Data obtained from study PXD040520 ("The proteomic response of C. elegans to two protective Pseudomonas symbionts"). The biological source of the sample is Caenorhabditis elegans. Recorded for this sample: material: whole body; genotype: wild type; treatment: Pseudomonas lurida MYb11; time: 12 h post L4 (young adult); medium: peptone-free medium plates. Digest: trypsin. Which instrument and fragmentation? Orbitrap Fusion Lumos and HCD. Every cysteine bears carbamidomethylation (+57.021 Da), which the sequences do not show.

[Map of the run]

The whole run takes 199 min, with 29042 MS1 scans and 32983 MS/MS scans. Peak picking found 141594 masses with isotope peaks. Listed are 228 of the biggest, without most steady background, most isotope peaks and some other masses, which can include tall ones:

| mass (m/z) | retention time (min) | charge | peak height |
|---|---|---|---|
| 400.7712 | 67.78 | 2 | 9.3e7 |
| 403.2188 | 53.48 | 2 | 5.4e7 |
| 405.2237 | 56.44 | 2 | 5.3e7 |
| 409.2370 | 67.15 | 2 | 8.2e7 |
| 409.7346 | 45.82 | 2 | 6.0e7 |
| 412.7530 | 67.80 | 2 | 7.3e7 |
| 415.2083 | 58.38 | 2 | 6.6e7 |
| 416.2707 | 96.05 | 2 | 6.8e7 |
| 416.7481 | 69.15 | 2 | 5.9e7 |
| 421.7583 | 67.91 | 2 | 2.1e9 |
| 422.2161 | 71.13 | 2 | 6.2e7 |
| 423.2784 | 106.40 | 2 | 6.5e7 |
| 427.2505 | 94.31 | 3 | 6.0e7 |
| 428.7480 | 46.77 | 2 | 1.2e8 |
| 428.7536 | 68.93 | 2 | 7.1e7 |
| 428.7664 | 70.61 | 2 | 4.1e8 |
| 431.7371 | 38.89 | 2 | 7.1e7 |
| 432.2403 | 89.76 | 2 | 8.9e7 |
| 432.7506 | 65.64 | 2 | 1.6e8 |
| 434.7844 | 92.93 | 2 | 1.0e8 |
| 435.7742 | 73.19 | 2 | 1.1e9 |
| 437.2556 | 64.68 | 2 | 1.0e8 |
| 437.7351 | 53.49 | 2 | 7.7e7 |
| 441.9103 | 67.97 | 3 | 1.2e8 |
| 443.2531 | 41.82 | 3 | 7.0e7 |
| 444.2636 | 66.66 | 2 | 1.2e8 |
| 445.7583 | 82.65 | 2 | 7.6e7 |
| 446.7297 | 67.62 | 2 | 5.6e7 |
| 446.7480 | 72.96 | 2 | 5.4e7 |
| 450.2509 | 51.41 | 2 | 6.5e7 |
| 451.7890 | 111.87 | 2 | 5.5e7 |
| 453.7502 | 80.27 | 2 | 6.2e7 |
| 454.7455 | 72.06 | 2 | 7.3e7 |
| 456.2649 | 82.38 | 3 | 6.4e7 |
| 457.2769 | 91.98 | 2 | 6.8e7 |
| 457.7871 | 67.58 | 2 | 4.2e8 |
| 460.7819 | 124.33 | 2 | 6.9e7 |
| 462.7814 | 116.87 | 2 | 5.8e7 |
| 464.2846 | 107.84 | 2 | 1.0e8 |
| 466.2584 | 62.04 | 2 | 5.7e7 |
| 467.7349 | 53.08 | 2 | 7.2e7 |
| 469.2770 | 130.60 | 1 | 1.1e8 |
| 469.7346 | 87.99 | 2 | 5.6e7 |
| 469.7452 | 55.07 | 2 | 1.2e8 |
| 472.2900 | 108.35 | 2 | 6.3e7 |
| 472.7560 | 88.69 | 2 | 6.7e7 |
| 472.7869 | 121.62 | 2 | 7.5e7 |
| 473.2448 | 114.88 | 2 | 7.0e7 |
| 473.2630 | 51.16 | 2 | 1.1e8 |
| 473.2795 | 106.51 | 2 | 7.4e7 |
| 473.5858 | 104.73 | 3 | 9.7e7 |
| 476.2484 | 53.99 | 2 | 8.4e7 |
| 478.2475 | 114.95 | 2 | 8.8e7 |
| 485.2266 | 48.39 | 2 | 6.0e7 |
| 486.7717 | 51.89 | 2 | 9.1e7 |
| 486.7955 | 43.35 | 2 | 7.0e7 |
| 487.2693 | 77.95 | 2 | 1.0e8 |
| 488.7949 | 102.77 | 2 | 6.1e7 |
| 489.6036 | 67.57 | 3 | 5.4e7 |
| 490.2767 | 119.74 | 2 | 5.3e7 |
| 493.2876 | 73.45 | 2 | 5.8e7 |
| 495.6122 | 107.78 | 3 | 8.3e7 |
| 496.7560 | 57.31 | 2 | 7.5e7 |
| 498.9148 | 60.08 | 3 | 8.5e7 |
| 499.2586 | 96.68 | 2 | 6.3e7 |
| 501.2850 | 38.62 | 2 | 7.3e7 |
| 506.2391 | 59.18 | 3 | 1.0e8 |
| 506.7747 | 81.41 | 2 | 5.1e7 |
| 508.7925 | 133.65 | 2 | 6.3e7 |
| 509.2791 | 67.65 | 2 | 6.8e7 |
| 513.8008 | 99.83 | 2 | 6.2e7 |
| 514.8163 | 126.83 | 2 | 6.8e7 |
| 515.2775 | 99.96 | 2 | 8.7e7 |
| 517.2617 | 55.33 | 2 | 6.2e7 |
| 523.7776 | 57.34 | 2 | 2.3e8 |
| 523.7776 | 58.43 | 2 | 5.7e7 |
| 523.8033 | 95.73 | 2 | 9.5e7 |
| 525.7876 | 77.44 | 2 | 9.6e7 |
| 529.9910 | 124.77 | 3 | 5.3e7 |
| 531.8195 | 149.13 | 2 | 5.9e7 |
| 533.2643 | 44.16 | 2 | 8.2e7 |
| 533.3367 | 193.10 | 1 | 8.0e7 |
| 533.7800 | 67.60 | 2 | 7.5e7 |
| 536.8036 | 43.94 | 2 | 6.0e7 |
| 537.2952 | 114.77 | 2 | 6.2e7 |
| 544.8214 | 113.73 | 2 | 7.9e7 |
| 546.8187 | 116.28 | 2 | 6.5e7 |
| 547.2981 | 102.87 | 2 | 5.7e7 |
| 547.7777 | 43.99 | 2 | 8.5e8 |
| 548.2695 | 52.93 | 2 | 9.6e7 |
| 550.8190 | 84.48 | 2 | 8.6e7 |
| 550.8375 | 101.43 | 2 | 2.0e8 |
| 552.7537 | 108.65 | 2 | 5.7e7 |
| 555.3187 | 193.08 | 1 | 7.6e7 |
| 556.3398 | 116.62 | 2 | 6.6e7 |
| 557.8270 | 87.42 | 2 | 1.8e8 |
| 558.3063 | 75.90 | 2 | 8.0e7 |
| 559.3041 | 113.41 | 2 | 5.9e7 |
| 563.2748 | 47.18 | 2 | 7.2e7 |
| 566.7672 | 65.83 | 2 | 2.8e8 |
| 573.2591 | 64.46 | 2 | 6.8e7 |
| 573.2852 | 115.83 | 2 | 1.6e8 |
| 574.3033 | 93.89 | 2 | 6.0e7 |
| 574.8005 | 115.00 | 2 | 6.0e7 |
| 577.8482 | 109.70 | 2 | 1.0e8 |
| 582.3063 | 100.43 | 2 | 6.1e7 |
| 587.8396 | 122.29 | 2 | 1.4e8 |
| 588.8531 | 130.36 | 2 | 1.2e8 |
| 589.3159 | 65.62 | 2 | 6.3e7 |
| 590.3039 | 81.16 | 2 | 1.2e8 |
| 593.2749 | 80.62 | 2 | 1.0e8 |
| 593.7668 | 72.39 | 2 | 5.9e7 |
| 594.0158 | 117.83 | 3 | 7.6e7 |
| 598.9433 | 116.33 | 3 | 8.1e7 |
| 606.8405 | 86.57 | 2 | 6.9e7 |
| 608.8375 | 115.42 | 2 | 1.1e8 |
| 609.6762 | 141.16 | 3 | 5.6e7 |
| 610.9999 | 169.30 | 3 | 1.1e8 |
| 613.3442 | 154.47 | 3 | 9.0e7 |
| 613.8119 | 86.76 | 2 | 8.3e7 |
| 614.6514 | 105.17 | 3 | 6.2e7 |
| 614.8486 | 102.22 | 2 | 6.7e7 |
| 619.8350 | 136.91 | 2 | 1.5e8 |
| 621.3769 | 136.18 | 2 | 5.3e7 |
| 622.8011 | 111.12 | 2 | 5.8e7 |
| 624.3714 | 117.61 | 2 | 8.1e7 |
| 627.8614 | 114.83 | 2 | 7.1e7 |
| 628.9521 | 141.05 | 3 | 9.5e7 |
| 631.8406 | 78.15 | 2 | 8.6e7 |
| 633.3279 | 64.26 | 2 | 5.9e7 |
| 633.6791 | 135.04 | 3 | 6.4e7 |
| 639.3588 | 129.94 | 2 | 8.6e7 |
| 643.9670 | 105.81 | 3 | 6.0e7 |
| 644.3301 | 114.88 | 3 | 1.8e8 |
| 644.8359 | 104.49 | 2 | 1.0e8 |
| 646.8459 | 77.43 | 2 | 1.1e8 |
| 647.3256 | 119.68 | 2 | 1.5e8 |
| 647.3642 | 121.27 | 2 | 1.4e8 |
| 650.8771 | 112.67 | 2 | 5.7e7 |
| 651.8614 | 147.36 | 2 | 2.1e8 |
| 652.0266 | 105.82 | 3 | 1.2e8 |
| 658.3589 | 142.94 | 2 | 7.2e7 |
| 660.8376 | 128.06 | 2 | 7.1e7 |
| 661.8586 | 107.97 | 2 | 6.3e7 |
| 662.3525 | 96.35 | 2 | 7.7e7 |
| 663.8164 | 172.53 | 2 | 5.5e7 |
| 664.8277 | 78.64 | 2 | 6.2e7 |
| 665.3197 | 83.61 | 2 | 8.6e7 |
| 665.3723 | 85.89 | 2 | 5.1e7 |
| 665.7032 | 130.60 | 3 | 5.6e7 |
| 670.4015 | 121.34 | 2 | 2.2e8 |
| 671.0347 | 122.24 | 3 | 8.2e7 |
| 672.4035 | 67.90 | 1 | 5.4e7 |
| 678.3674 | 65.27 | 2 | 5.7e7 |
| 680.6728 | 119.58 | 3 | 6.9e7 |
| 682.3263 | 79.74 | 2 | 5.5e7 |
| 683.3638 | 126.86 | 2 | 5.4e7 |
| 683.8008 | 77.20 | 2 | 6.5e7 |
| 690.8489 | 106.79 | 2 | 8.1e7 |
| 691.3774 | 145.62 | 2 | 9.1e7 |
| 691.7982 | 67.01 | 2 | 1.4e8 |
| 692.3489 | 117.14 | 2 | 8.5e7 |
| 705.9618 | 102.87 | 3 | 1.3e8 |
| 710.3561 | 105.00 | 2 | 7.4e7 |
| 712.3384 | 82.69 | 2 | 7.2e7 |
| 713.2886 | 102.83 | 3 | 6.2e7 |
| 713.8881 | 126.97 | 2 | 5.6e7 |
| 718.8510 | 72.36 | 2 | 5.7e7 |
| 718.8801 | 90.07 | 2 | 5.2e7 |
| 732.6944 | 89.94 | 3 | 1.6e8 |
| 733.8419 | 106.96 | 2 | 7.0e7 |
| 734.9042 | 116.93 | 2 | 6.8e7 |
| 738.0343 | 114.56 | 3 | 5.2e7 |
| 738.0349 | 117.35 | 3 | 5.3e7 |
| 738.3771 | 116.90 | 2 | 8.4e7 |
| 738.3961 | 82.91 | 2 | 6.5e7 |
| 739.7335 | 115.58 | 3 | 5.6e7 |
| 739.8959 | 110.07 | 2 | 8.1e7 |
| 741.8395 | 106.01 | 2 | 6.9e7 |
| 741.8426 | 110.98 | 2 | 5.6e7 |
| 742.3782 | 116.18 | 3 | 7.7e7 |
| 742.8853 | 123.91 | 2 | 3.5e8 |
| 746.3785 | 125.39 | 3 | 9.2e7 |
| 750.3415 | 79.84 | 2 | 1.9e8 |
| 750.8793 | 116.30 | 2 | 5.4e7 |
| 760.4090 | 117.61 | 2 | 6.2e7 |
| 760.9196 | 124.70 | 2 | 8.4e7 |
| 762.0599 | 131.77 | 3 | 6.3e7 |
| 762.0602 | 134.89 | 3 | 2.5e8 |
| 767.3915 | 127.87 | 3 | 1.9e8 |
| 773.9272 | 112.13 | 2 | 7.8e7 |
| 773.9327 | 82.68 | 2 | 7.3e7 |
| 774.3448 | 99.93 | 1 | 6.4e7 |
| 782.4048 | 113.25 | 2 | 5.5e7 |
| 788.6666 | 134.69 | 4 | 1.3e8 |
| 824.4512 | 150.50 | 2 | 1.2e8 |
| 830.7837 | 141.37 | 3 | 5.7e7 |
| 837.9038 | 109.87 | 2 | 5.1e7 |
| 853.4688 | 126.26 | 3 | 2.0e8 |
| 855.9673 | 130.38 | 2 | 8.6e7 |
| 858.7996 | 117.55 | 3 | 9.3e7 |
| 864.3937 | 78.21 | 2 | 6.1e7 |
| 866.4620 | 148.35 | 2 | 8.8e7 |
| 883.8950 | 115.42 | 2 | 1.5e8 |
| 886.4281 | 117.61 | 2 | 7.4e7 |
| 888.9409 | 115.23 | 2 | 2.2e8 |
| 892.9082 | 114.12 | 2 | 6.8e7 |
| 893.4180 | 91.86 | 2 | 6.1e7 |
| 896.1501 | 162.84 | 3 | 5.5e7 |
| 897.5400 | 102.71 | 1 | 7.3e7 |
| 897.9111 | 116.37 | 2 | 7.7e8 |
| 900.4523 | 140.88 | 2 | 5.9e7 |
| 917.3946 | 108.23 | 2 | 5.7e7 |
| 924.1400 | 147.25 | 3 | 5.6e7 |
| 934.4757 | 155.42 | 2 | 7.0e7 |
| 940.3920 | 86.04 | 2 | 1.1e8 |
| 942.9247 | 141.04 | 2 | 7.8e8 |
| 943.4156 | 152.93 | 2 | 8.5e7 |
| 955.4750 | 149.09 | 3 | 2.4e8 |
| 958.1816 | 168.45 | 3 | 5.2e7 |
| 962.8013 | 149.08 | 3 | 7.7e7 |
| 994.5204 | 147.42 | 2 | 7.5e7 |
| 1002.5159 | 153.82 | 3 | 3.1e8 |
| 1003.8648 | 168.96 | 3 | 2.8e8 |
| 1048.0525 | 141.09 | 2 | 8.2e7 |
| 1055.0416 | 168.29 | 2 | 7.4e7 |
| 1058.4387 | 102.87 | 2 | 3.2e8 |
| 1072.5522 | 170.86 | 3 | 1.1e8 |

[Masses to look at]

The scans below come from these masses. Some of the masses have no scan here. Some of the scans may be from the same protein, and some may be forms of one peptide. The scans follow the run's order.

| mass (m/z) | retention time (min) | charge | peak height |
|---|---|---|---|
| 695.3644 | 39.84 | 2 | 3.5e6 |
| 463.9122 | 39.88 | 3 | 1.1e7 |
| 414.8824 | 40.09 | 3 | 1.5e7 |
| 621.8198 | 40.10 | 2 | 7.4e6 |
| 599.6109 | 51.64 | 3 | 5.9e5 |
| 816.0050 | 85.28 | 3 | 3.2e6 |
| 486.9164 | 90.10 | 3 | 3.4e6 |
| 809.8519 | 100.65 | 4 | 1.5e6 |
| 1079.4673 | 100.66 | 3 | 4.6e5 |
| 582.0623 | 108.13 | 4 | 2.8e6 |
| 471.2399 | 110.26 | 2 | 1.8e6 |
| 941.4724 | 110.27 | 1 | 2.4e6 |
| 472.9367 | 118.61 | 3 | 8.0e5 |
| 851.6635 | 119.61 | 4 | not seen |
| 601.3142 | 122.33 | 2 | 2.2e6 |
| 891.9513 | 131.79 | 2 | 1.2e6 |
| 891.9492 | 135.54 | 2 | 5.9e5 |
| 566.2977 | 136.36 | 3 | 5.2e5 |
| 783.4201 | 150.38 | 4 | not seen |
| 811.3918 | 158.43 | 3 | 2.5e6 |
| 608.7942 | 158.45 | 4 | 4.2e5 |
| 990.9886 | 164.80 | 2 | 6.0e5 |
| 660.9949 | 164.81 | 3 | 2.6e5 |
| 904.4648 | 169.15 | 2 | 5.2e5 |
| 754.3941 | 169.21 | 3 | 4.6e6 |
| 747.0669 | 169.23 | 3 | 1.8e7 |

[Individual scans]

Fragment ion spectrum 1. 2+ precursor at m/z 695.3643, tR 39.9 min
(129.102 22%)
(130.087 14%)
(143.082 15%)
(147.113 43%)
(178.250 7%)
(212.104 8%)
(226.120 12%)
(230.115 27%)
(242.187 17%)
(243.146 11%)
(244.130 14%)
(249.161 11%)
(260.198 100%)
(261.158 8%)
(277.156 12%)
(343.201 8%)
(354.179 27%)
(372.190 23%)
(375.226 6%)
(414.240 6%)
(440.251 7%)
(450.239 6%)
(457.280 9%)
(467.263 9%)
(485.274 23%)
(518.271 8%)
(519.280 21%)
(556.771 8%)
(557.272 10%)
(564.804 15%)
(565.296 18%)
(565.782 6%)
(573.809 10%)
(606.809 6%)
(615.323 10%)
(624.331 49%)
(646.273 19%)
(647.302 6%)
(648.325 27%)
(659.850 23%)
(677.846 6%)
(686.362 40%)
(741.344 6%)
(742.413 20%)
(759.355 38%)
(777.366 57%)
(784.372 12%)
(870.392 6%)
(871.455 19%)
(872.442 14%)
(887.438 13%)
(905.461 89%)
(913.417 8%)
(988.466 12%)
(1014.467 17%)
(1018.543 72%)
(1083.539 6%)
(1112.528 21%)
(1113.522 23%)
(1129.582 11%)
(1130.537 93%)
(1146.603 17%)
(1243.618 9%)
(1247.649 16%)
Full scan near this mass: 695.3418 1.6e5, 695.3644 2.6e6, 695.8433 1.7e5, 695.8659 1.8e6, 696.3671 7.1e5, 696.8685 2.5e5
Candidate sequences:
* AATQLKEEGSDIK (0.99)
Assigned peaks: y1 = 147.113, y2 = 260.198, y3 = 375.226, y5 = 519.280, y6 = 648.325, y7 = 777.366, y8 = 905.461, y9 = 1018.543, y10 = 1146.603, y10 2+ = 573.809, y11 = 1247.649, y11 2+ = 624.331, y12 2+ = 659.850, b2 = 143.082, b3 = 244.130, b4 = 372.190, b5 = 485.274, b7 = 742.413, b8 = 871.455, b11 = 1130.537, b12 = 1243.618, y1-H2O = 129.102, y1-NH3 = 130.087, y2-H2O = 242.187, y7-H2O = 759.355, y10-NH3 = 1129.582, y10-H2O 2+ = 564.804, y10-NH3 2+ = 565.296, y11-H2O 2+ = 615.323, b3-H2O = 226.120, b4-H2O = 354.179, b5-H2O = 467.263, b11-H2O = 1112.528, b11-H2O 2+ = 556.771, a5 = 457.280, prec-H2O 2+ = 686.362, int. TQ-H2O = 212.104, int. TQ = 230.115, int. TQL = 343.201, b11-H2O 2+ M+1 = 557.272, b11-H2O M+1 = 1113.522

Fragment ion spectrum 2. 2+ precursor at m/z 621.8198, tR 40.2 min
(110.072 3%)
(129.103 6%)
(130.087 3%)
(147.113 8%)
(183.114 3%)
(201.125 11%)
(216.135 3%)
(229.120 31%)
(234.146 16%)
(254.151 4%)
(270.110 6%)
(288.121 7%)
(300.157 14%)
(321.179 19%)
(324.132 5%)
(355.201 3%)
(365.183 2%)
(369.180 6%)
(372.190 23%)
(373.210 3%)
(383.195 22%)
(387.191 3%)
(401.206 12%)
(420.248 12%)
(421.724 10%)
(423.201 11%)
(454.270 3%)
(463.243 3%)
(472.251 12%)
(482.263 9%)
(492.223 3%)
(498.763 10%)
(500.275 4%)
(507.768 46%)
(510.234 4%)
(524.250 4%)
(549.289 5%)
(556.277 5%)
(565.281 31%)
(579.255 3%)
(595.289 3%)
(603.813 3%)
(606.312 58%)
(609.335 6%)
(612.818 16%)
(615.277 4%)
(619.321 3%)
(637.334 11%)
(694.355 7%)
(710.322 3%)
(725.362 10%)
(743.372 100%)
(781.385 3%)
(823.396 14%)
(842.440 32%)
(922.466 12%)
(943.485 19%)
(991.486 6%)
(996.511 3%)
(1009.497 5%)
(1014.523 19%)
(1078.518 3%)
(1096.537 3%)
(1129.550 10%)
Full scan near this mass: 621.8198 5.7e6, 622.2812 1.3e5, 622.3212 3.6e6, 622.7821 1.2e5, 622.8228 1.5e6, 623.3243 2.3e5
Candidate sequences:
* LDATVHGEVSSK (0.99)
Assigned peaks: y1 = 147.113, y2 = 234.146, y3 = 321.179, y4 = 420.248, y5 = 549.289, y6 = 606.312, y7 = 743.372, y7 2+ = 372.190, y8 = 842.440, y8 2+ = 421.724, y9 = 943.485, y9 2+ = 472.251, y10 = 1014.523, y10 2+ = 507.768, y11 = 1129.550, y11 2+ = 565.281, b2 = 229.120, b3 = 300.157, b4 = 401.206, b5 = 500.275, b6 = 637.334, b7 = 694.355, b8 = 823.396, b9 = 922.466, b10 = 1009.497, b11 = 1096.537, y1-H2O = 129.103, y1-NH3 = 130.087, y2-H2O = 216.135, y7-H2O = 725.362, y9-H2O 2+ = 463.243, y10-H2O = 996.511, y10-H2O 2+ = 498.763, y11-H2O 2+ = 556.277, b4-H2O = 383.195, b5-H2O = 482.263, b6-H2O = 619.321, b10-H2O = 991.486, b11-H2O = 1078.518, a2 = 201.125, a4 = 373.210, a6 = 609.335, prec-H2O 2+ = 612.818, int. DAT-H2O = 270.110, int. DAT = 288.121, int. HGE = 324.132, int. DATV = 387.191, int. VHGE = 423.201, imm(H) = 110.072

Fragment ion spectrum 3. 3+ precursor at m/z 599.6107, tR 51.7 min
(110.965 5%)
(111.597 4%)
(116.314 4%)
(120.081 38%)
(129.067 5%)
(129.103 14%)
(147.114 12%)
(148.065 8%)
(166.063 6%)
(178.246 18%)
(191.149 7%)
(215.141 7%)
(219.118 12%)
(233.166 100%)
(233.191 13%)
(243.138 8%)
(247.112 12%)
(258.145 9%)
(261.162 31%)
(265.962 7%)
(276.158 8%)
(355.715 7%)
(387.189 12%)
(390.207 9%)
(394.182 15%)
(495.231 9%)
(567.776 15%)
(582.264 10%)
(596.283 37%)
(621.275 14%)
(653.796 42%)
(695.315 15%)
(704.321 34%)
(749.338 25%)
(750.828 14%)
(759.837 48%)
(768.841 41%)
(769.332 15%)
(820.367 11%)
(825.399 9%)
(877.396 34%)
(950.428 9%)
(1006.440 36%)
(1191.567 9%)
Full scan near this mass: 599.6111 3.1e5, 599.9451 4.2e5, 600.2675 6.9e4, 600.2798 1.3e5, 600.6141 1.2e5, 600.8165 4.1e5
Candidate sequences:
* FLETN[Deamidated]GKEGAGASEEEK (0.99)
Assigned peaks: y1 = 147.114, y2 = 276.158, y5 = 621.275, y7 = 749.338, y9 = 877.396, y10 = 1006.440, y11 2+ = 567.776, y12 = 1191.567, y12 2+ = 596.283, y13 2+ = 653.796, y14 2+ = 704.321, y15 2+ = 768.841, b2 = 261.162, b3 = 390.207, y1-H2O = 129.103, y2-H2O = 258.145, y3-H2O = 387.189, y14-H2O 2+ = 695.315, y15-H2O 2+ = 759.837, a2 = 233.166, int. GA = 129.067, int. LE-CO = 215.141, int. LE = 243.138, imm(F) = 120.081

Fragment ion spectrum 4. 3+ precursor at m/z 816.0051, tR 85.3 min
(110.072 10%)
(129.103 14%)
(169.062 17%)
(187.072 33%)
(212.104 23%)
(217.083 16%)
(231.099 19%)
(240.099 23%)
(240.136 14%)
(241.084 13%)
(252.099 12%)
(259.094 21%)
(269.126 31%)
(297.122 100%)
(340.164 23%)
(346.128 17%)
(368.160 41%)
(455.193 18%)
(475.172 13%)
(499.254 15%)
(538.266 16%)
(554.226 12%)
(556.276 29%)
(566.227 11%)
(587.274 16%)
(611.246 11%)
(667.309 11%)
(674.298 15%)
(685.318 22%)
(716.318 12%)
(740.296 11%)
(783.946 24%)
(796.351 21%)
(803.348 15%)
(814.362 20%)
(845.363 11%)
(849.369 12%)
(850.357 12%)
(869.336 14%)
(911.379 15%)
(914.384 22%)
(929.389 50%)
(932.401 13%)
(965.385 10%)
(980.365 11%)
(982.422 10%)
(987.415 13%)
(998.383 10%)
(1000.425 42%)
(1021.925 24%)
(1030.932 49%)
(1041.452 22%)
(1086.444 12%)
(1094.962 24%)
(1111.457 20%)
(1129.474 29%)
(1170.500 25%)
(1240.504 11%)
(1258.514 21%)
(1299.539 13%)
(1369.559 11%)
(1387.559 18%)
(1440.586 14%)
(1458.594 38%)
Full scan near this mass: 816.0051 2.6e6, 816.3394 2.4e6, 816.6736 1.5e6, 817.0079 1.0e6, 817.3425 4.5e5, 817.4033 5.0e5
Candidate sequences:
* EGAGASEEEKAEEEADEEGHTEL (0.99)
Assigned peaks: y4 = 499.254, y5 = 556.276, y6 = 685.318, y7 = 814.362, y8 = 929.389, y9 = 1000.425, y10 = 1129.474, y11 = 1258.514, y12 = 1387.559, y13 = 1458.594, y17 2+ = 987.415, y18 2+ = 1030.932, y20 2+ = 1094.962, b2 = 187.072, y5-H2O = 538.266, y6-H2O = 667.309, y7-H2O = 796.351, y8-H2O = 911.379, y9-H2O = 982.422, y10-H2O = 1111.457, y11-H2O = 1240.504, y12-H2O = 1369.559, y13-H2O = 1440.586, y15-H2O 2+ = 849.369, y16-NH3 2+ = 914.384, y18-H2O 2+ = 1021.925, y20-NH3 2+ = 1086.444, b2-H2O = 169.062, b3-H2O = 240.099, b4-H2O = 297.122, b5-H2O = 368.160, b6-H2O = 455.193, b11-H2O = 1041.452, b12-H2O = 1170.500, b13-H2O = 1299.539, b19-H2O 2+ = 965.385, int. SE = 217.083, int. TE = 231.099, int. EE-H2O = 241.084, int. EE = 259.094, int. SEE = 346.128, int. SEEE = 475.172, imm(H) = 110.072

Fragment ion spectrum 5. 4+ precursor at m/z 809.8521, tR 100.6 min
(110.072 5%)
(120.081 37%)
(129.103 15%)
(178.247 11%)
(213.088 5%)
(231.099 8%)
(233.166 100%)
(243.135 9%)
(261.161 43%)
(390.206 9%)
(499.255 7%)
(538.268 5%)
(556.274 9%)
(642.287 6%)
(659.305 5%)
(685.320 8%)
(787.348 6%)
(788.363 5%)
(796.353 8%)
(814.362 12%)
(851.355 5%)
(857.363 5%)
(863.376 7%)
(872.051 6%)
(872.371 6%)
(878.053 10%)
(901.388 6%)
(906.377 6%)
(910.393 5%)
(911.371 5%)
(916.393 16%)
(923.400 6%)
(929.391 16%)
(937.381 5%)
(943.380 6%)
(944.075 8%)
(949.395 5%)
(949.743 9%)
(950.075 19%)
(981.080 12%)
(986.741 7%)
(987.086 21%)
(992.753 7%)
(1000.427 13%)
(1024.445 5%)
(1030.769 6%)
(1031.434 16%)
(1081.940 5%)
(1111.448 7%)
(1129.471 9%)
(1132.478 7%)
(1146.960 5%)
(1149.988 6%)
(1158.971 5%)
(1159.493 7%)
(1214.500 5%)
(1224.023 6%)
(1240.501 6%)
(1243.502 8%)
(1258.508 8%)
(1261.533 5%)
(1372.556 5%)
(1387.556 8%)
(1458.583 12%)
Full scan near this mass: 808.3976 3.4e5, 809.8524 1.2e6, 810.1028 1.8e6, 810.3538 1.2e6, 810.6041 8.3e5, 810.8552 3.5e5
Candidate sequences:
* FLETN[Deamidated]GKEGAGASEEEKAEEEADEEGHTEL (0.35)
Assigned peaks: y4 = 499.255, y5 = 556.274, y6 = 685.320, y7 = 814.362, y8 = 929.391, y9 = 1000.427, y10 = 1129.471, y11 = 1258.508, y12 = 1387.556, y13 = 1458.583, y22 2+ = 1158.971, y27 3+ = 949.743, b2 = 261.161, b3 = 390.206, b24 3+ = 851.355, b28 3+ = 992.753, y2-H2O = 243.135, y5-H2O = 538.268, y7-H2O = 796.353, y8-H2O = 911.371, y10-H2O = 1111.448, y11-H2O = 1240.501, y22-H2O 2+ = 1149.988, y23-H2O 2+ = 1214.500, a2 = 233.166, int. ET-H2O = 213.088, int. ET = 231.099, imm(H) = 110.072, imm(F) = 120.081, y27 3+ M+1 = 950.075

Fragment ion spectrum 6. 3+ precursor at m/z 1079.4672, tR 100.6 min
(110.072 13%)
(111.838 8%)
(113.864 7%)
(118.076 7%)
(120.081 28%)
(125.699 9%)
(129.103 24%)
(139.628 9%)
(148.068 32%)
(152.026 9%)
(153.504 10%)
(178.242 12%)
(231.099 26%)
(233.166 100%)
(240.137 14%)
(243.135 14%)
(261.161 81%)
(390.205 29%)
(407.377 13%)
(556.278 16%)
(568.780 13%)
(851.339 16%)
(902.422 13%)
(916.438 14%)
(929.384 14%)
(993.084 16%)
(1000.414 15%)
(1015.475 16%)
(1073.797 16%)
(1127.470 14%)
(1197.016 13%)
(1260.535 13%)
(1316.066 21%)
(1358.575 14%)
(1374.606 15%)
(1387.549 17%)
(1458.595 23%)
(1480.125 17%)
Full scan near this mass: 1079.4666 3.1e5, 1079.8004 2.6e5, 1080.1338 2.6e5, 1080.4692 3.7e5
Compared with scan 3, the neutral mass is about 1439.57 Da heavier. Shared peaks include scan 3's b2 and b3. Moved by the same mass, divided by the ion's charge: scan 3's y12 2+ to 1316.066 (y25 2+ here).
Candidate sequences:
* FLETN[Deamidated]GKEGAGASEEEKAEEEADEEGHTEL (0.90)
Assigned peaks: y5 = 556.278, y8 = 929.384, y9 = 1000.414, y12 = 1387.549, y13 = 1458.595, y25 2+ = 1316.066, b2 = 261.161, b3 = 390.205, y2-H2O = 243.135, b8-H2O = 902.422, b14-H2O = 1374.606, b18-H2O 2+ = 916.438, b28-NH3 2+ = 1480.125, a2 = 233.166, prec-NH3 3+ = 1073.797, int. ET = 231.099, imm(H) = 110.072, imm(F) = 120.081

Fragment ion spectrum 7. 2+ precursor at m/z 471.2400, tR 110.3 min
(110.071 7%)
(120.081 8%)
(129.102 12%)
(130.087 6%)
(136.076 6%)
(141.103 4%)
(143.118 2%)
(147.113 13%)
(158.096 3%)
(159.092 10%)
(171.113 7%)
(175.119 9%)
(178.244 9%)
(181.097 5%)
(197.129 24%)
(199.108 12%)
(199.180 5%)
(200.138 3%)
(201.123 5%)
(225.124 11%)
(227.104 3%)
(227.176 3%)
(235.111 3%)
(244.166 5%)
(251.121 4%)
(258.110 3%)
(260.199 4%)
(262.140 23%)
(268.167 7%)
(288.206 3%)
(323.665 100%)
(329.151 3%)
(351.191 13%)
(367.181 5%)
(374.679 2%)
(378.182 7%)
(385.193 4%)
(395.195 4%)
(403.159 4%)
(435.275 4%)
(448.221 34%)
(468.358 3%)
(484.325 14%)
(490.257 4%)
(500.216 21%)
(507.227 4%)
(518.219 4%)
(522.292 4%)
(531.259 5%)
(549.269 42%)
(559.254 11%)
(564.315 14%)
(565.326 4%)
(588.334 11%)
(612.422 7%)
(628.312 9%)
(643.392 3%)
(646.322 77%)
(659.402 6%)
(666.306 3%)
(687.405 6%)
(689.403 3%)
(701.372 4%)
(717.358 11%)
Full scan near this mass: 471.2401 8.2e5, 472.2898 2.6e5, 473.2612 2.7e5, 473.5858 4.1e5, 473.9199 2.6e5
Candidate sequences:
* [Gln->pyro-Glu]-QLAPTWDK (0.99)
Assigned peaks: y1 = 147.113, y2 = 262.140, y3 = 448.221, y4 = 549.269, y5 = 646.322, y5 2+ = 323.665, y6 = 717.358, b2 = 225.124, y1-H2O = 129.102, y1-NH3 = 130.087, y4-H2O = 531.259, y5-H2O = 628.312, a2 = 197.129, a3 = 268.167, int. PT-CO = 171.113, int. PT-H2O = 181.097, int. PT = 199.108, int. TWD = 403.159, int. PTWD = 500.216, imm(W) = 159.092

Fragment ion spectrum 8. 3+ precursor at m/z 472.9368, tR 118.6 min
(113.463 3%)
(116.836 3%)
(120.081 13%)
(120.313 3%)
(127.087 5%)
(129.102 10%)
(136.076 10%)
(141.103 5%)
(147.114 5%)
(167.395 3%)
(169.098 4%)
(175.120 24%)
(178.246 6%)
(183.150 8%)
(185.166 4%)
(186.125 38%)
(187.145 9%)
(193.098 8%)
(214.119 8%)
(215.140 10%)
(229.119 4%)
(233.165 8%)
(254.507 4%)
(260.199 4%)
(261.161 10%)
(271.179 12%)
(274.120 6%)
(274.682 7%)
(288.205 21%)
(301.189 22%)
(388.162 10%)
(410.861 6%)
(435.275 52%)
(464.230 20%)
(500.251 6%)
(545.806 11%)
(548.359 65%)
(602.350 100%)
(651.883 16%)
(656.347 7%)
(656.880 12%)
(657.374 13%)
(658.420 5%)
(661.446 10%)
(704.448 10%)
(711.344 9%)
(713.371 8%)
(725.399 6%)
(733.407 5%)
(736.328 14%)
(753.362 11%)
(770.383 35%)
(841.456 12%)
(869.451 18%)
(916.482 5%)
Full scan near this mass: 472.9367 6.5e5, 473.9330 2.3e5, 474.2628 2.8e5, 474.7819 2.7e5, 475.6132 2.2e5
Candidate sequences:
* NVLRDDGVLFLR (0.99)
Assigned peaks: y1 = 175.120, y2 = 288.205, y3 = 435.275, y4 = 548.359, y4 2+ = 274.682, y6 = 704.448, y9 2+ = 545.806, y10 2+ = 602.350, y11 2+ = 651.883, b2 = 214.119, b7 = 770.383, b8 = 869.451, y2-NH3 = 271.179, b7-NH3 = 753.362, a2 = 186.125, a8 = 841.456, int. LF-CO = 233.165, int. LF = 261.161, int. LRDD = 500.251, imm(F) = 120.081

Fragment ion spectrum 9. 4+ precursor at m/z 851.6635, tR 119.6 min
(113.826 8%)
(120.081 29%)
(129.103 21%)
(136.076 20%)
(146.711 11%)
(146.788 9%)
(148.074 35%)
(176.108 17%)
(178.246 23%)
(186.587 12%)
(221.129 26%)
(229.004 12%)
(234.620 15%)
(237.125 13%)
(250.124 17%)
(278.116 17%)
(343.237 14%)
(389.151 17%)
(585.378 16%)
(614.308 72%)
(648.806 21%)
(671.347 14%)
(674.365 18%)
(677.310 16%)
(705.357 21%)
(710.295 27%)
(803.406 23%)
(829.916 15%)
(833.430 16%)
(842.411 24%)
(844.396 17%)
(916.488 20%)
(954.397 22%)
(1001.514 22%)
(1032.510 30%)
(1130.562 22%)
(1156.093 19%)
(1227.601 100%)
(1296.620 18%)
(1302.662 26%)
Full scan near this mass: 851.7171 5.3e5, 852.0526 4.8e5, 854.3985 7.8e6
Candidate sequences:
* FTQNYLDGSVKPHLMSEDIPEDWDKNPVK via the M+1 peak (0.60)
Assigned peaks: y3 = 343.237, y5 = 585.378, y8 = 1001.514, y9 = 1130.562, y10 = 1227.601, y10 2+ = 614.308, y1-H2O = 129.103, a2 = 221.129, imm(F) = 120.081, imm(Y) = 136.076

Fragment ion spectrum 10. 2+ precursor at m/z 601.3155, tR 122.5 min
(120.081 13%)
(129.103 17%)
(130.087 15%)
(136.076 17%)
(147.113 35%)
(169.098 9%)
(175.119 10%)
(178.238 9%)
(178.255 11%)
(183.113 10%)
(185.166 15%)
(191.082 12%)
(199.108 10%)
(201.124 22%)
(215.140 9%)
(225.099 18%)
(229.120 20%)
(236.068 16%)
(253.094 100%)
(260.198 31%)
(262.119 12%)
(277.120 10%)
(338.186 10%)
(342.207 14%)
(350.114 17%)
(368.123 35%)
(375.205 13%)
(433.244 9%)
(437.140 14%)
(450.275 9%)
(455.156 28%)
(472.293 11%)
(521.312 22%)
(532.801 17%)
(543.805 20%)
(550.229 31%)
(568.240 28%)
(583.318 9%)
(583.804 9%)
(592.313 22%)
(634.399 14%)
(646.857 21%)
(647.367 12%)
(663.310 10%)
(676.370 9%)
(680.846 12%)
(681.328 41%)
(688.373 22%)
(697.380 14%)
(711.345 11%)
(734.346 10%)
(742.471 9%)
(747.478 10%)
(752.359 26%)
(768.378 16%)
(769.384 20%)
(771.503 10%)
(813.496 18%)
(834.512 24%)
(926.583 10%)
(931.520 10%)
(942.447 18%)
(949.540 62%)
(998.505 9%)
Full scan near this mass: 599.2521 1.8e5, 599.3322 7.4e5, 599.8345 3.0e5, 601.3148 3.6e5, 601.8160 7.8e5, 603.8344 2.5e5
Candidate sequences:
* DHDSIIAW[Trp->Kynurenin]LK (0.90)
Assigned peaks: y1 = 147.113, y2 = 260.198, y3 = 450.275, y4 = 521.312, y5 = 634.399, y6 = 747.478, y7 = 834.512, y8 = 949.540, y9 2+ = 543.805, b2 = 253.094, b3 = 368.123, b4 = 455.156, b5 = 568.240, b6 = 681.328, b7 = 752.359, b8 = 942.447, y1-H2O = 129.103, y1-NH3 = 130.087, y3-NH3 = 433.244, y8-H2O = 931.520, b3-H2O = 350.114, b4-H2O = 437.140, b5-H2O = 550.229, b6-H2O = 663.310, b7-H2O = 734.346, a2 = 225.099, prec-H2O 2+ = 592.313, int. SI-H2O = 183.113, int. SI = 201.124, int. AW[Trp->Kynurenin] = 262.119, int. IAW[Trp->Kynurenin] = 375.205

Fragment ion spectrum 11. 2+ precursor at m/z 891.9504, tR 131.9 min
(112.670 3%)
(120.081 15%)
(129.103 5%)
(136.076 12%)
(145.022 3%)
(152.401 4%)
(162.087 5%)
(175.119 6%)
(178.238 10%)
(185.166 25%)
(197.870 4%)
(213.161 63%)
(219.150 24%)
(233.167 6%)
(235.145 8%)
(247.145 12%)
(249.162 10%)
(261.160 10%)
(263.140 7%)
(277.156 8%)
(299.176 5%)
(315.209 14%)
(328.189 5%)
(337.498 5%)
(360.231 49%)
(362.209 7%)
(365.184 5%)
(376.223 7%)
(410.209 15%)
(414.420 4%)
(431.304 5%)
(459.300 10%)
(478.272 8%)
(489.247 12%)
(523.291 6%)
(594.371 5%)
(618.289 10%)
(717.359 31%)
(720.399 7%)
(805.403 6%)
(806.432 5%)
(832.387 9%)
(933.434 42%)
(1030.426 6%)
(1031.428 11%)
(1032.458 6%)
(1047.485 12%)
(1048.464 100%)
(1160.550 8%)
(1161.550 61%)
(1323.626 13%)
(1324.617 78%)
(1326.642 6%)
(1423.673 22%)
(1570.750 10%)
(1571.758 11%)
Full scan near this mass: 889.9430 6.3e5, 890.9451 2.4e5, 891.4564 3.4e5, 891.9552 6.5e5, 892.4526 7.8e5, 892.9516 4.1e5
Candidate sequences:
* VLFVYIN[Deamidated]TDVEENAR (0.99)
Assigned peaks: y1 = 175.119, y4 = 489.247, y5 = 618.289, y6 = 717.359, y7 = 832.387, y8 = 933.434, y9 = 1048.464, y10 = 1161.550, y11 = 1324.617, y12 = 1423.673, y13 = 1570.750, b2 = 213.161, b3 = 360.231, b4 = 459.300, y9-NH3 = 1031.428, a2 = 185.166, a4 = 431.304, int. FV-CO = 219.150, int. LF-CO = 233.167, int. VY-CO = 235.145, int. FV = 247.145, int. YI-CO = 249.162, int. LF = 261.160, int. VY = 263.140, int. YI = 277.156, int. FVY = 410.209, imm(F) = 120.081, imm(Y) = 136.076, y13 M+1 = 1571.758

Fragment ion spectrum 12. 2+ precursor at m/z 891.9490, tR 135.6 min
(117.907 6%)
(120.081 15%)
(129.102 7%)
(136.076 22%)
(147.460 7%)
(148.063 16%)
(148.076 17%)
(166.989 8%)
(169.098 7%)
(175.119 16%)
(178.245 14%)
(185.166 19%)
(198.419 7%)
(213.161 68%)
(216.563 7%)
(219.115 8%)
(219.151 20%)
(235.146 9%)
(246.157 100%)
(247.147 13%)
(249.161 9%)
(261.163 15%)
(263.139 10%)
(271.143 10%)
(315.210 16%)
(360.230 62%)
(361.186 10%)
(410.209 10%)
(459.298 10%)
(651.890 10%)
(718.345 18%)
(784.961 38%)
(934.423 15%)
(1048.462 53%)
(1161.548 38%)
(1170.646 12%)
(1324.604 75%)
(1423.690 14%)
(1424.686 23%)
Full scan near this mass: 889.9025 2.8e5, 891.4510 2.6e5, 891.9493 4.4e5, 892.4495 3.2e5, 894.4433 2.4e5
The same precursor as scan 11, but 4 min later. A modification may sit on another residue here, which would move the fragments between the two sites. Shared peaks include that scan's b2, b3, b4, y1, y9, y10, y11 and y12.
Candidate sequences:
* VLFVYINTDVEEN[Deamidated]AR (0.99)
Assigned peaks: y1 = 175.119, y2 = 246.157, y3 = 361.186, y6 = 718.345, y8 = 934.423, y9 = 1048.462, y10 = 1161.548, y11 = 1324.604, y12 = 1423.690, b2 = 213.161, b3 = 360.230, b4 = 459.298, a2 = 185.166, int. FV-CO = 219.151, int. VY-CO = 235.146, int. FV = 247.147, int. LF = 261.163, int. VY = 263.139, int. FVY = 410.209, imm(F) = 120.081, imm(Y) = 136.076, y12 M+1 = 1424.686

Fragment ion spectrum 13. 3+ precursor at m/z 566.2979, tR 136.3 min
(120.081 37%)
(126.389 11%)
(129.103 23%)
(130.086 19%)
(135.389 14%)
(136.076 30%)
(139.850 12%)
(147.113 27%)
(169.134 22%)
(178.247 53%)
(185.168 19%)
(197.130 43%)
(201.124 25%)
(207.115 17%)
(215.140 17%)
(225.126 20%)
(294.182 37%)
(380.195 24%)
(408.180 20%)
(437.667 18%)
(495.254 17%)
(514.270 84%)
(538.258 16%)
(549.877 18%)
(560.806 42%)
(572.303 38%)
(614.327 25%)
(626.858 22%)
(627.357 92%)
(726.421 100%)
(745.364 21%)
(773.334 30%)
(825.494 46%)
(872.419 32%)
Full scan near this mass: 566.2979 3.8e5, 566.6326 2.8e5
Candidate sequences:
* ELQESADVVVIGYFK (0.99)
Assigned peaks: y1 = 147.113, y2 = 294.182, y4 = 514.270, y5 = 627.357, y6 = 726.421, y7 = 825.494, b7 = 773.334, y1-H2O = 129.103, y1-NH3 = 130.086, b2-H2O = 225.126, a2 = 215.140, imm(F) = 120.081, imm(Y) = 136.076

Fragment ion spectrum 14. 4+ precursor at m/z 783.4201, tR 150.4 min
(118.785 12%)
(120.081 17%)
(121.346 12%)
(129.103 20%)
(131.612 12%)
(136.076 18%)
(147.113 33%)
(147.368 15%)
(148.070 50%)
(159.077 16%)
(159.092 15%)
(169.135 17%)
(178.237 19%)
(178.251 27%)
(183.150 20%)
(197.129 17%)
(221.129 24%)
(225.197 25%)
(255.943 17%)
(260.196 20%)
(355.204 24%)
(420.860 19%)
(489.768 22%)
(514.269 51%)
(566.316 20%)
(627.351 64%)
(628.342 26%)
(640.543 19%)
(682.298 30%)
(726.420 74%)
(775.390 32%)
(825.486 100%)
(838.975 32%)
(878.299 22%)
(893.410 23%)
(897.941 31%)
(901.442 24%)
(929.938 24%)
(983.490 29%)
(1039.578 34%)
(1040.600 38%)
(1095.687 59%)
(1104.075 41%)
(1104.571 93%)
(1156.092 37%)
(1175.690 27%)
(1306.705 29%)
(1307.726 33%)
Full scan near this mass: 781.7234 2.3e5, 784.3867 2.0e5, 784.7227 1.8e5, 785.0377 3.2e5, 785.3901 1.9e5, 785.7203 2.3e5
Compared with scan 13, the neutral mass is about 1433.78 Da heavier. The peaks in common include scan 13's y1, y4, y5, y6 and y7.
Candidate sequences:
* TGPVAKPLADADAVKELQESADVVVIGYFK (0.90)
Assigned peaks: y1 = 147.113, y4 = 514.269, y5 = 627.351, y6 = 726.420, y7 = 825.486, y9 = 1039.578, b2 = 159.077, b4 = 355.204, b14 = 1306.705, b17 2+ = 838.975, b22 2+ = 1104.075, y1-H2O = 129.103, imm(F) = 120.081, imm(Y) = 136.076, b22 2+ M+1 = 1104.571

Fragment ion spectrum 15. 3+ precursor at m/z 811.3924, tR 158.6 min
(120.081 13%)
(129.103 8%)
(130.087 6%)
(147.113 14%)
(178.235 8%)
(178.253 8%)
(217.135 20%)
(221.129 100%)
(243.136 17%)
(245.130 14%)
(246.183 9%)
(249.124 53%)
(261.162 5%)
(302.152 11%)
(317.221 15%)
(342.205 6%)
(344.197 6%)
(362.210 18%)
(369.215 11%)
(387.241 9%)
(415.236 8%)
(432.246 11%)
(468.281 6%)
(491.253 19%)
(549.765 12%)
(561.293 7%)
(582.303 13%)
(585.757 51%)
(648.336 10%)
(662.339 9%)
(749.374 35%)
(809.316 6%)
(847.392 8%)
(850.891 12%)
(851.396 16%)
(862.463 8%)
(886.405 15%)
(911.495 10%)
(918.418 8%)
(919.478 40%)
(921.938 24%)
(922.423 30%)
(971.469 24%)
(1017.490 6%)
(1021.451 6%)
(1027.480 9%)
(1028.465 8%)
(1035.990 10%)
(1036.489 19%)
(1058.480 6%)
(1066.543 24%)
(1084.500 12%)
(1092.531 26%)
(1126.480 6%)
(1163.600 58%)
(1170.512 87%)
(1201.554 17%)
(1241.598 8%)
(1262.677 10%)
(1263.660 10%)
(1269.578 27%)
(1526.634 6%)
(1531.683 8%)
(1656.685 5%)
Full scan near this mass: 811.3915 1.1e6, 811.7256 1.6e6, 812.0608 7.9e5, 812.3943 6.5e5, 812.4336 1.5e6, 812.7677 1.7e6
Candidate sequences:
* TFLEVAAGIDDVPFGISTEDAVK with a potassium ion in place of a proton (+37.956 Da); the site is not settled (0.90)
Assigned peaks: y1 = 147.113, y2 = 246.183, y3 = 317.221, y4 = 432.246, y5 = 561.293, y6 = 662.339, y7 = 749.374, y8 = 862.463, y9 = 919.478, y10 = 1066.543, y11 = 1163.600, y11 2+ = 582.303, y12 = 1262.677, y16 2+ = 850.891, y17 2+ = 886.405, y18 2+ = 921.938, y19 2+ = 971.469, y20 2+ = 1035.990, y21 2+ = 1092.531, b2 = 249.124, b3 = 362.210, b4 = 491.253, b11 = 1170.512, b12 = 1269.578, y1-H2O = 129.103, y1-NH3 = 130.087, y20-NH3 2+ = 1027.480, b3-H2O = 344.197, a2 = 221.129, int. PF-CO = 217.135, int. LE = 243.136, int. PF = 245.130, int. FL = 261.162, int. PFG = 302.152, int. LEV = 342.205, int. PFGI = 415.236, imm(F) = 120.081, y16 2+ M+1 = 851.396, y20 2+ M+1 = 1036.489

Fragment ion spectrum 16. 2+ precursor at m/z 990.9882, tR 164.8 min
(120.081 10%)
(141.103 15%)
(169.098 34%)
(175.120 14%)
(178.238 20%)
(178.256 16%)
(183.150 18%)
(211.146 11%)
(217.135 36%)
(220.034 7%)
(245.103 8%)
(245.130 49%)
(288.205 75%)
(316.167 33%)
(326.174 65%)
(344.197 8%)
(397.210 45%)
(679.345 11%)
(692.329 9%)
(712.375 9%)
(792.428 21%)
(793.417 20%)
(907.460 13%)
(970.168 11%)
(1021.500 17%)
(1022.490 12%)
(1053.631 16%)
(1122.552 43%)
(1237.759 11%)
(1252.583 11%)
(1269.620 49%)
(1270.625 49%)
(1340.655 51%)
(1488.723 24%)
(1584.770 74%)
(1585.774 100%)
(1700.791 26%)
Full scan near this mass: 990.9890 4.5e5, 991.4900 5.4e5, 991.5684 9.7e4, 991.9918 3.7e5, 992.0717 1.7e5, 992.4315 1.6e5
Candidate sequences:
* APIDPFAFTNDLEFDLR (0.99)
Assigned peaks: y1 = 175.120, y2 = 288.205, y5 = 679.345, y6 = 792.428, y7 = 907.460, y8 = 1021.500, y9 = 1122.552, y10 = 1269.620, y11 = 1340.655, y13 = 1584.770, b2 = 169.098, b4 = 397.210, b7 = 712.375, y10-NH3 = 1252.583, a2 = 141.103, int. PI-CO = 183.150, int. PI = 211.146, int. PF-CO = 217.135, int. PF = 245.130, int. PFA = 316.167, int. PID = 326.174, imm(F) = 120.081, y10 M+1 = 1270.625, y13 M+1 = 1585.774

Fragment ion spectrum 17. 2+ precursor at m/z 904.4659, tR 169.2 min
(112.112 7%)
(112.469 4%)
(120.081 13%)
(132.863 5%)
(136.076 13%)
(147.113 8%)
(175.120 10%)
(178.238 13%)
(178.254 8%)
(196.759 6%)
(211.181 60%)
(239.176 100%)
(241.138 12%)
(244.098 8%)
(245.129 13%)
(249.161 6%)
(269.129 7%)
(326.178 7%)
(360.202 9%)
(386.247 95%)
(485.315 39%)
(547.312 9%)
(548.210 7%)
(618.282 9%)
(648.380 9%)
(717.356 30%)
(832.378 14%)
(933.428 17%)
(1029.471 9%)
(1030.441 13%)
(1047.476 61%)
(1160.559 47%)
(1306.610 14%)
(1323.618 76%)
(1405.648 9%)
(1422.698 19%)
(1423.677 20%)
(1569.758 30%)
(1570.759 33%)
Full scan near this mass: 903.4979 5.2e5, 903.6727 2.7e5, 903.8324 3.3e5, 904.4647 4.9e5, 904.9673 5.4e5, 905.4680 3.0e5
Relative to scan 11, this peptide measures about 25.03 Da heavier. Recurring here: that scan's y1, y5, y6, y7 and y8.
Candidate sequences:
* [Delta:H(2)C(2)]-VLFVYINTDVEENAR (0.85)
Assigned peaks: y1 = 175.120, y3 = 360.202, y5 = 618.282, y6 = 717.356, y7 = 832.378, y8 = 933.428, y9 = 1047.476, y10 = 1160.559, y11 = 1323.618, y12 = 1422.698, y13 = 1569.758, b2 = 239.176, b3 = 386.247, b4 = 485.315, b5 = 648.380, y9-H2O = 1029.471, y9-NH3 = 1030.441, y11-NH3 = 1306.610, y12-NH3 = 1405.648, a2 = 211.181, imm(F) = 120.081, imm(Y) = 136.076, y13 M+1 = 1570.759

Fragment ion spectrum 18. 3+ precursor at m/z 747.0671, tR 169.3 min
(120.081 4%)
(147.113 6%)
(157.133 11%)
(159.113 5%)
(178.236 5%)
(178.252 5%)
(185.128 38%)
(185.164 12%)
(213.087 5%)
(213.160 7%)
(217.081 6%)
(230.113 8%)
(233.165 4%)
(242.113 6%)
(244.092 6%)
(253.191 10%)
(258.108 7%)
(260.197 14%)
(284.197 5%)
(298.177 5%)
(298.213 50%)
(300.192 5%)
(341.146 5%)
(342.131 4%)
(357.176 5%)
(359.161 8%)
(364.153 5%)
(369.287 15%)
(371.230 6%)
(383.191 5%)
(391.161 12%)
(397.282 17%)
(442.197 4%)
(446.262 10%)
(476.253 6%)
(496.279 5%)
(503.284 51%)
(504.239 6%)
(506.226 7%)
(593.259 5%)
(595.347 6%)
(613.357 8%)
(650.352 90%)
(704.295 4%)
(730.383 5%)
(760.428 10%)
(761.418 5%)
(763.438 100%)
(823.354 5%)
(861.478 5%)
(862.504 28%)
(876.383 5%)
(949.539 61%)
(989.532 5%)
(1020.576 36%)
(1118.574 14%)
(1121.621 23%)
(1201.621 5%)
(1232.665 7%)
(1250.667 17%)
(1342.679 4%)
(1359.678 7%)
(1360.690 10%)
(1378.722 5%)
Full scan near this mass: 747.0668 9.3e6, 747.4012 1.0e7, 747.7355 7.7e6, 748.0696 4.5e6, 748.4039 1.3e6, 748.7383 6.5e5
Candidate sequences:
* LALVSEFTQETASVIFGGEIK (0.99)
Assigned peaks: y1 = 147.113, y2 = 260.197, y4 = 446.262, y5 = 503.284, y6 = 650.352, y7 = 763.438, y8 = 862.504, y9 = 949.539, y10 = 1020.576, y11 = 1121.621, y12 = 1250.667, y13 = 1378.722, b2 = 185.128, b3 = 298.213, b4 = 397.282, b6 = 613.357, b7 = 760.428, b8 = 861.478, b9 = 989.532, b10 = 1118.574, y3-H2O = 371.230, y12-H2O = 1232.665, b6-H2O = 595.347, b11-H2O = 1201.621, b13-H2O = 1359.678, a2 = 157.133, a4 = 369.287, int. LV-CO = 185.164, int. LV = 213.160, int. SE = 217.081, int. TQ = 230.113, int. GGE = 244.092, int. QE = 258.108, int. ALV = 284.197, int. LVS = 300.192, int. GGEI = 357.176, int. SEF = 364.153, int. FGGE = 391.161, int. EFTQ = 506.226, imm(F) = 120.081, b13-H2O M+1 = 1360.690

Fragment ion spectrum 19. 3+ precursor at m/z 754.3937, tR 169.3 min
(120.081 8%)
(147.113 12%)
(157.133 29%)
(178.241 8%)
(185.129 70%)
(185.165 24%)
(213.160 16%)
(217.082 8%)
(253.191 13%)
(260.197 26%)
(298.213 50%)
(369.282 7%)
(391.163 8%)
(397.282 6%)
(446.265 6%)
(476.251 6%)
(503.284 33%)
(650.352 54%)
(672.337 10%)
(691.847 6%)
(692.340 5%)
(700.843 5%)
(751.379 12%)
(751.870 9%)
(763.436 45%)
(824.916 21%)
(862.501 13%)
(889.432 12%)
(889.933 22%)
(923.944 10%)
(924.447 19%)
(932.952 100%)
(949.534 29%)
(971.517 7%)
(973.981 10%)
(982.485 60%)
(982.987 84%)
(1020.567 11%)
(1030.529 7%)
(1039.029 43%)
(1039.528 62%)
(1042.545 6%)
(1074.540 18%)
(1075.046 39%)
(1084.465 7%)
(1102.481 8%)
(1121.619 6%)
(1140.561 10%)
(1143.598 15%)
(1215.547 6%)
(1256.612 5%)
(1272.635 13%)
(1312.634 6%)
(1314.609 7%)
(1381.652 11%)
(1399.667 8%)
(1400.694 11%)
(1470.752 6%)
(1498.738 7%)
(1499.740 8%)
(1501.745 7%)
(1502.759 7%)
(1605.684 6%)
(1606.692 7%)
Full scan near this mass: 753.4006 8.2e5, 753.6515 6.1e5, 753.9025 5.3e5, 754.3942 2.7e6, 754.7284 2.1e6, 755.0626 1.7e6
Compared with scan 18, the neutral mass is about 21.98 Da heavier. Recurring here: scan 18's y4, y5, y6, y7, y8, y9, y10 and y11. Shifted by that mass: scan 18's b10 to 1140.561, y12 to 1272.635, y13 to 1400.694.
Candidate sequences:
* LALVSEFTQETASVIFGGEIK with a sodium ion in place of a proton (+21.982 Da) (unlocalised) (0.90)
Assigned peaks: y1 = 147.113, y2 = 260.197, y4 = 446.265, y5 = 503.284, y6 = 650.352, y7 = 763.436, y8 = 862.501, y9 = 949.534, y10 = 1020.567, y11 = 1121.619, y12 = 1272.635, y13 = 1400.694, y14 = 1501.745, y14 2+ = 751.379, y15 2+ = 824.916, y16 2+ = 889.432, y17 2+ = 932.952, y18 2+ = 982.485, y19 2+ = 1039.029, y20 2+ = 1074.540, b2 = 185.129, b3 = 298.213, b4 = 397.282, b10 = 1140.561, b12 = 1312.634, b13 = 1399.667, b14 = 1498.738, y13-H2O 2+ = 691.847, y13-NH3 2+ = 692.340, y17-H2O 2+ = 923.944, y17-NH3 2+ = 924.447, y18-NH3 2+ = 973.981, y19-NH3 2+ = 1030.529, b9-H2O = 971.517, b13-H2O = 1381.652, a2 = 157.133, a14 = 1470.752, int. LV-CO = 185.165, int. LV = 213.160, int. SE = 217.082, int. FGGE = 391.163, imm(F) = 120.081, y16 2+ M+1 = 889.933, y18 2+ M+1 = 982.987, y19 2+ M+1 = 1039.528, y20 2+ M+1 = 1075.046, b14 M+1 = 1499.740, y14 M+1 = 1502.759

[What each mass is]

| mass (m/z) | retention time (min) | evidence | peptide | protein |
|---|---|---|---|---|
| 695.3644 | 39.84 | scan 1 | AATQLKEEGSDIK | pdi-2 |
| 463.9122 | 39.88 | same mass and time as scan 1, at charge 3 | AATQLKEEGSDIK | pdi-2 |
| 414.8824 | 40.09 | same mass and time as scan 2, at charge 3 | LDATVHGEVSSK | pdi-2 |
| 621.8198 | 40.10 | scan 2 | LDATVHGEVSSK | pdi-2 |
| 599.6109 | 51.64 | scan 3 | FLETN[Deamidated]GKEGAGASEEEK | pdi-2 |
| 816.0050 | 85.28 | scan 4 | EGAGASEEEKAEEEADEEGHTEL | pdi-2 |
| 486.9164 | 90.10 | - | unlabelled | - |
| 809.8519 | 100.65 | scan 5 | FLETN[Deamidated]GKEGAGASEEEKAEEEADEEGHTEL (only a guess) | pdi-2, if the peptide is right |
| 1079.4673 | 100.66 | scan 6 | FLETN[Deamidated]GKEGAGASEEEKAEEEADEEGHTEL | pdi-2 |
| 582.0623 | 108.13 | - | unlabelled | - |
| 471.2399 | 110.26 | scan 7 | [Gln->pyro-Glu]-QLAPTWDK | pdi-2 |
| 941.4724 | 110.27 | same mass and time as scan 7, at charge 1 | [Gln->pyro-Glu]-QLAPTWDK | pdi-2 |
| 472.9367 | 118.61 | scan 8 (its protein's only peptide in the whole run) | NVLRDDGVLFLR | inx-16 (rests on one peptide) |
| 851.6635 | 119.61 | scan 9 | FTQNYLDGSVKPHLMSEDIPEDWDKNPVK via the M+1 peak (uncertain) | pdi-2, if the peptide is right |
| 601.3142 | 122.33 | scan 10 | DHDSIIAW[Trp->Kynurenin]LK | pdi-2 |
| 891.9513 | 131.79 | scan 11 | VLFVYIN[Deamidated]TDVEENAR | pdi-2 |
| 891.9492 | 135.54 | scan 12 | VLFVYINTDVEEN[Deamidated]AR | pdi-2 |
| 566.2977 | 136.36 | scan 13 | ELQESADVVVIGYFK | pdi-2 |
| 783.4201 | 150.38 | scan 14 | TGPVAKPLADADAVKELQESADVVVIGYFK | pdi-2 |
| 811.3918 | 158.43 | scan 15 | TFLEVAAGIDDVPFGISTEDAVK with a potassium ion in place of a proton (+37.956 Da); the site is not settled | pdi-2 |
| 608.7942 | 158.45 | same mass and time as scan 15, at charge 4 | TFLEVAAGIDDVPFGISTEDAVK with a potassium ion in place of a proton (+37.956 Da) (unlocalised) | pdi-2 |
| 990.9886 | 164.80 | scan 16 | APIDPFAFTNDLEFDLR | pcp-5 |
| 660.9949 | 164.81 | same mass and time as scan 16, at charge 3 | APIDPFAFTNDLEFDLR | pcp-5 |
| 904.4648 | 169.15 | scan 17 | [Delta:H(2)C(2)]-VLFVYINTDVEENAR | pdi-2 |
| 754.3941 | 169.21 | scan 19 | LALVSEFTQETASVIFGGEIK with a sodium ion in place of a proton (+21.982 Da); the site is not settled | pdi-2 |
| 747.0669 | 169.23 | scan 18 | LALVSEFTQETASVIFGGEIK | pdi-2 |

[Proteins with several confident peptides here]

- Scans 1, 2, 3, 4, 6, 7, 10, 11, 12, 13, 14, 15, 17, 18 and 19: 12 peptides of Protein disulfide-isomerase 2 (pdi-2, Q17770). These scans cover residues 65-77, 81-92, 117-126, 129-158, 167-189, 230-250, 282-296, 398-405 and 464-493 of its 493 residues. Scans 5 and 9 may belong here too.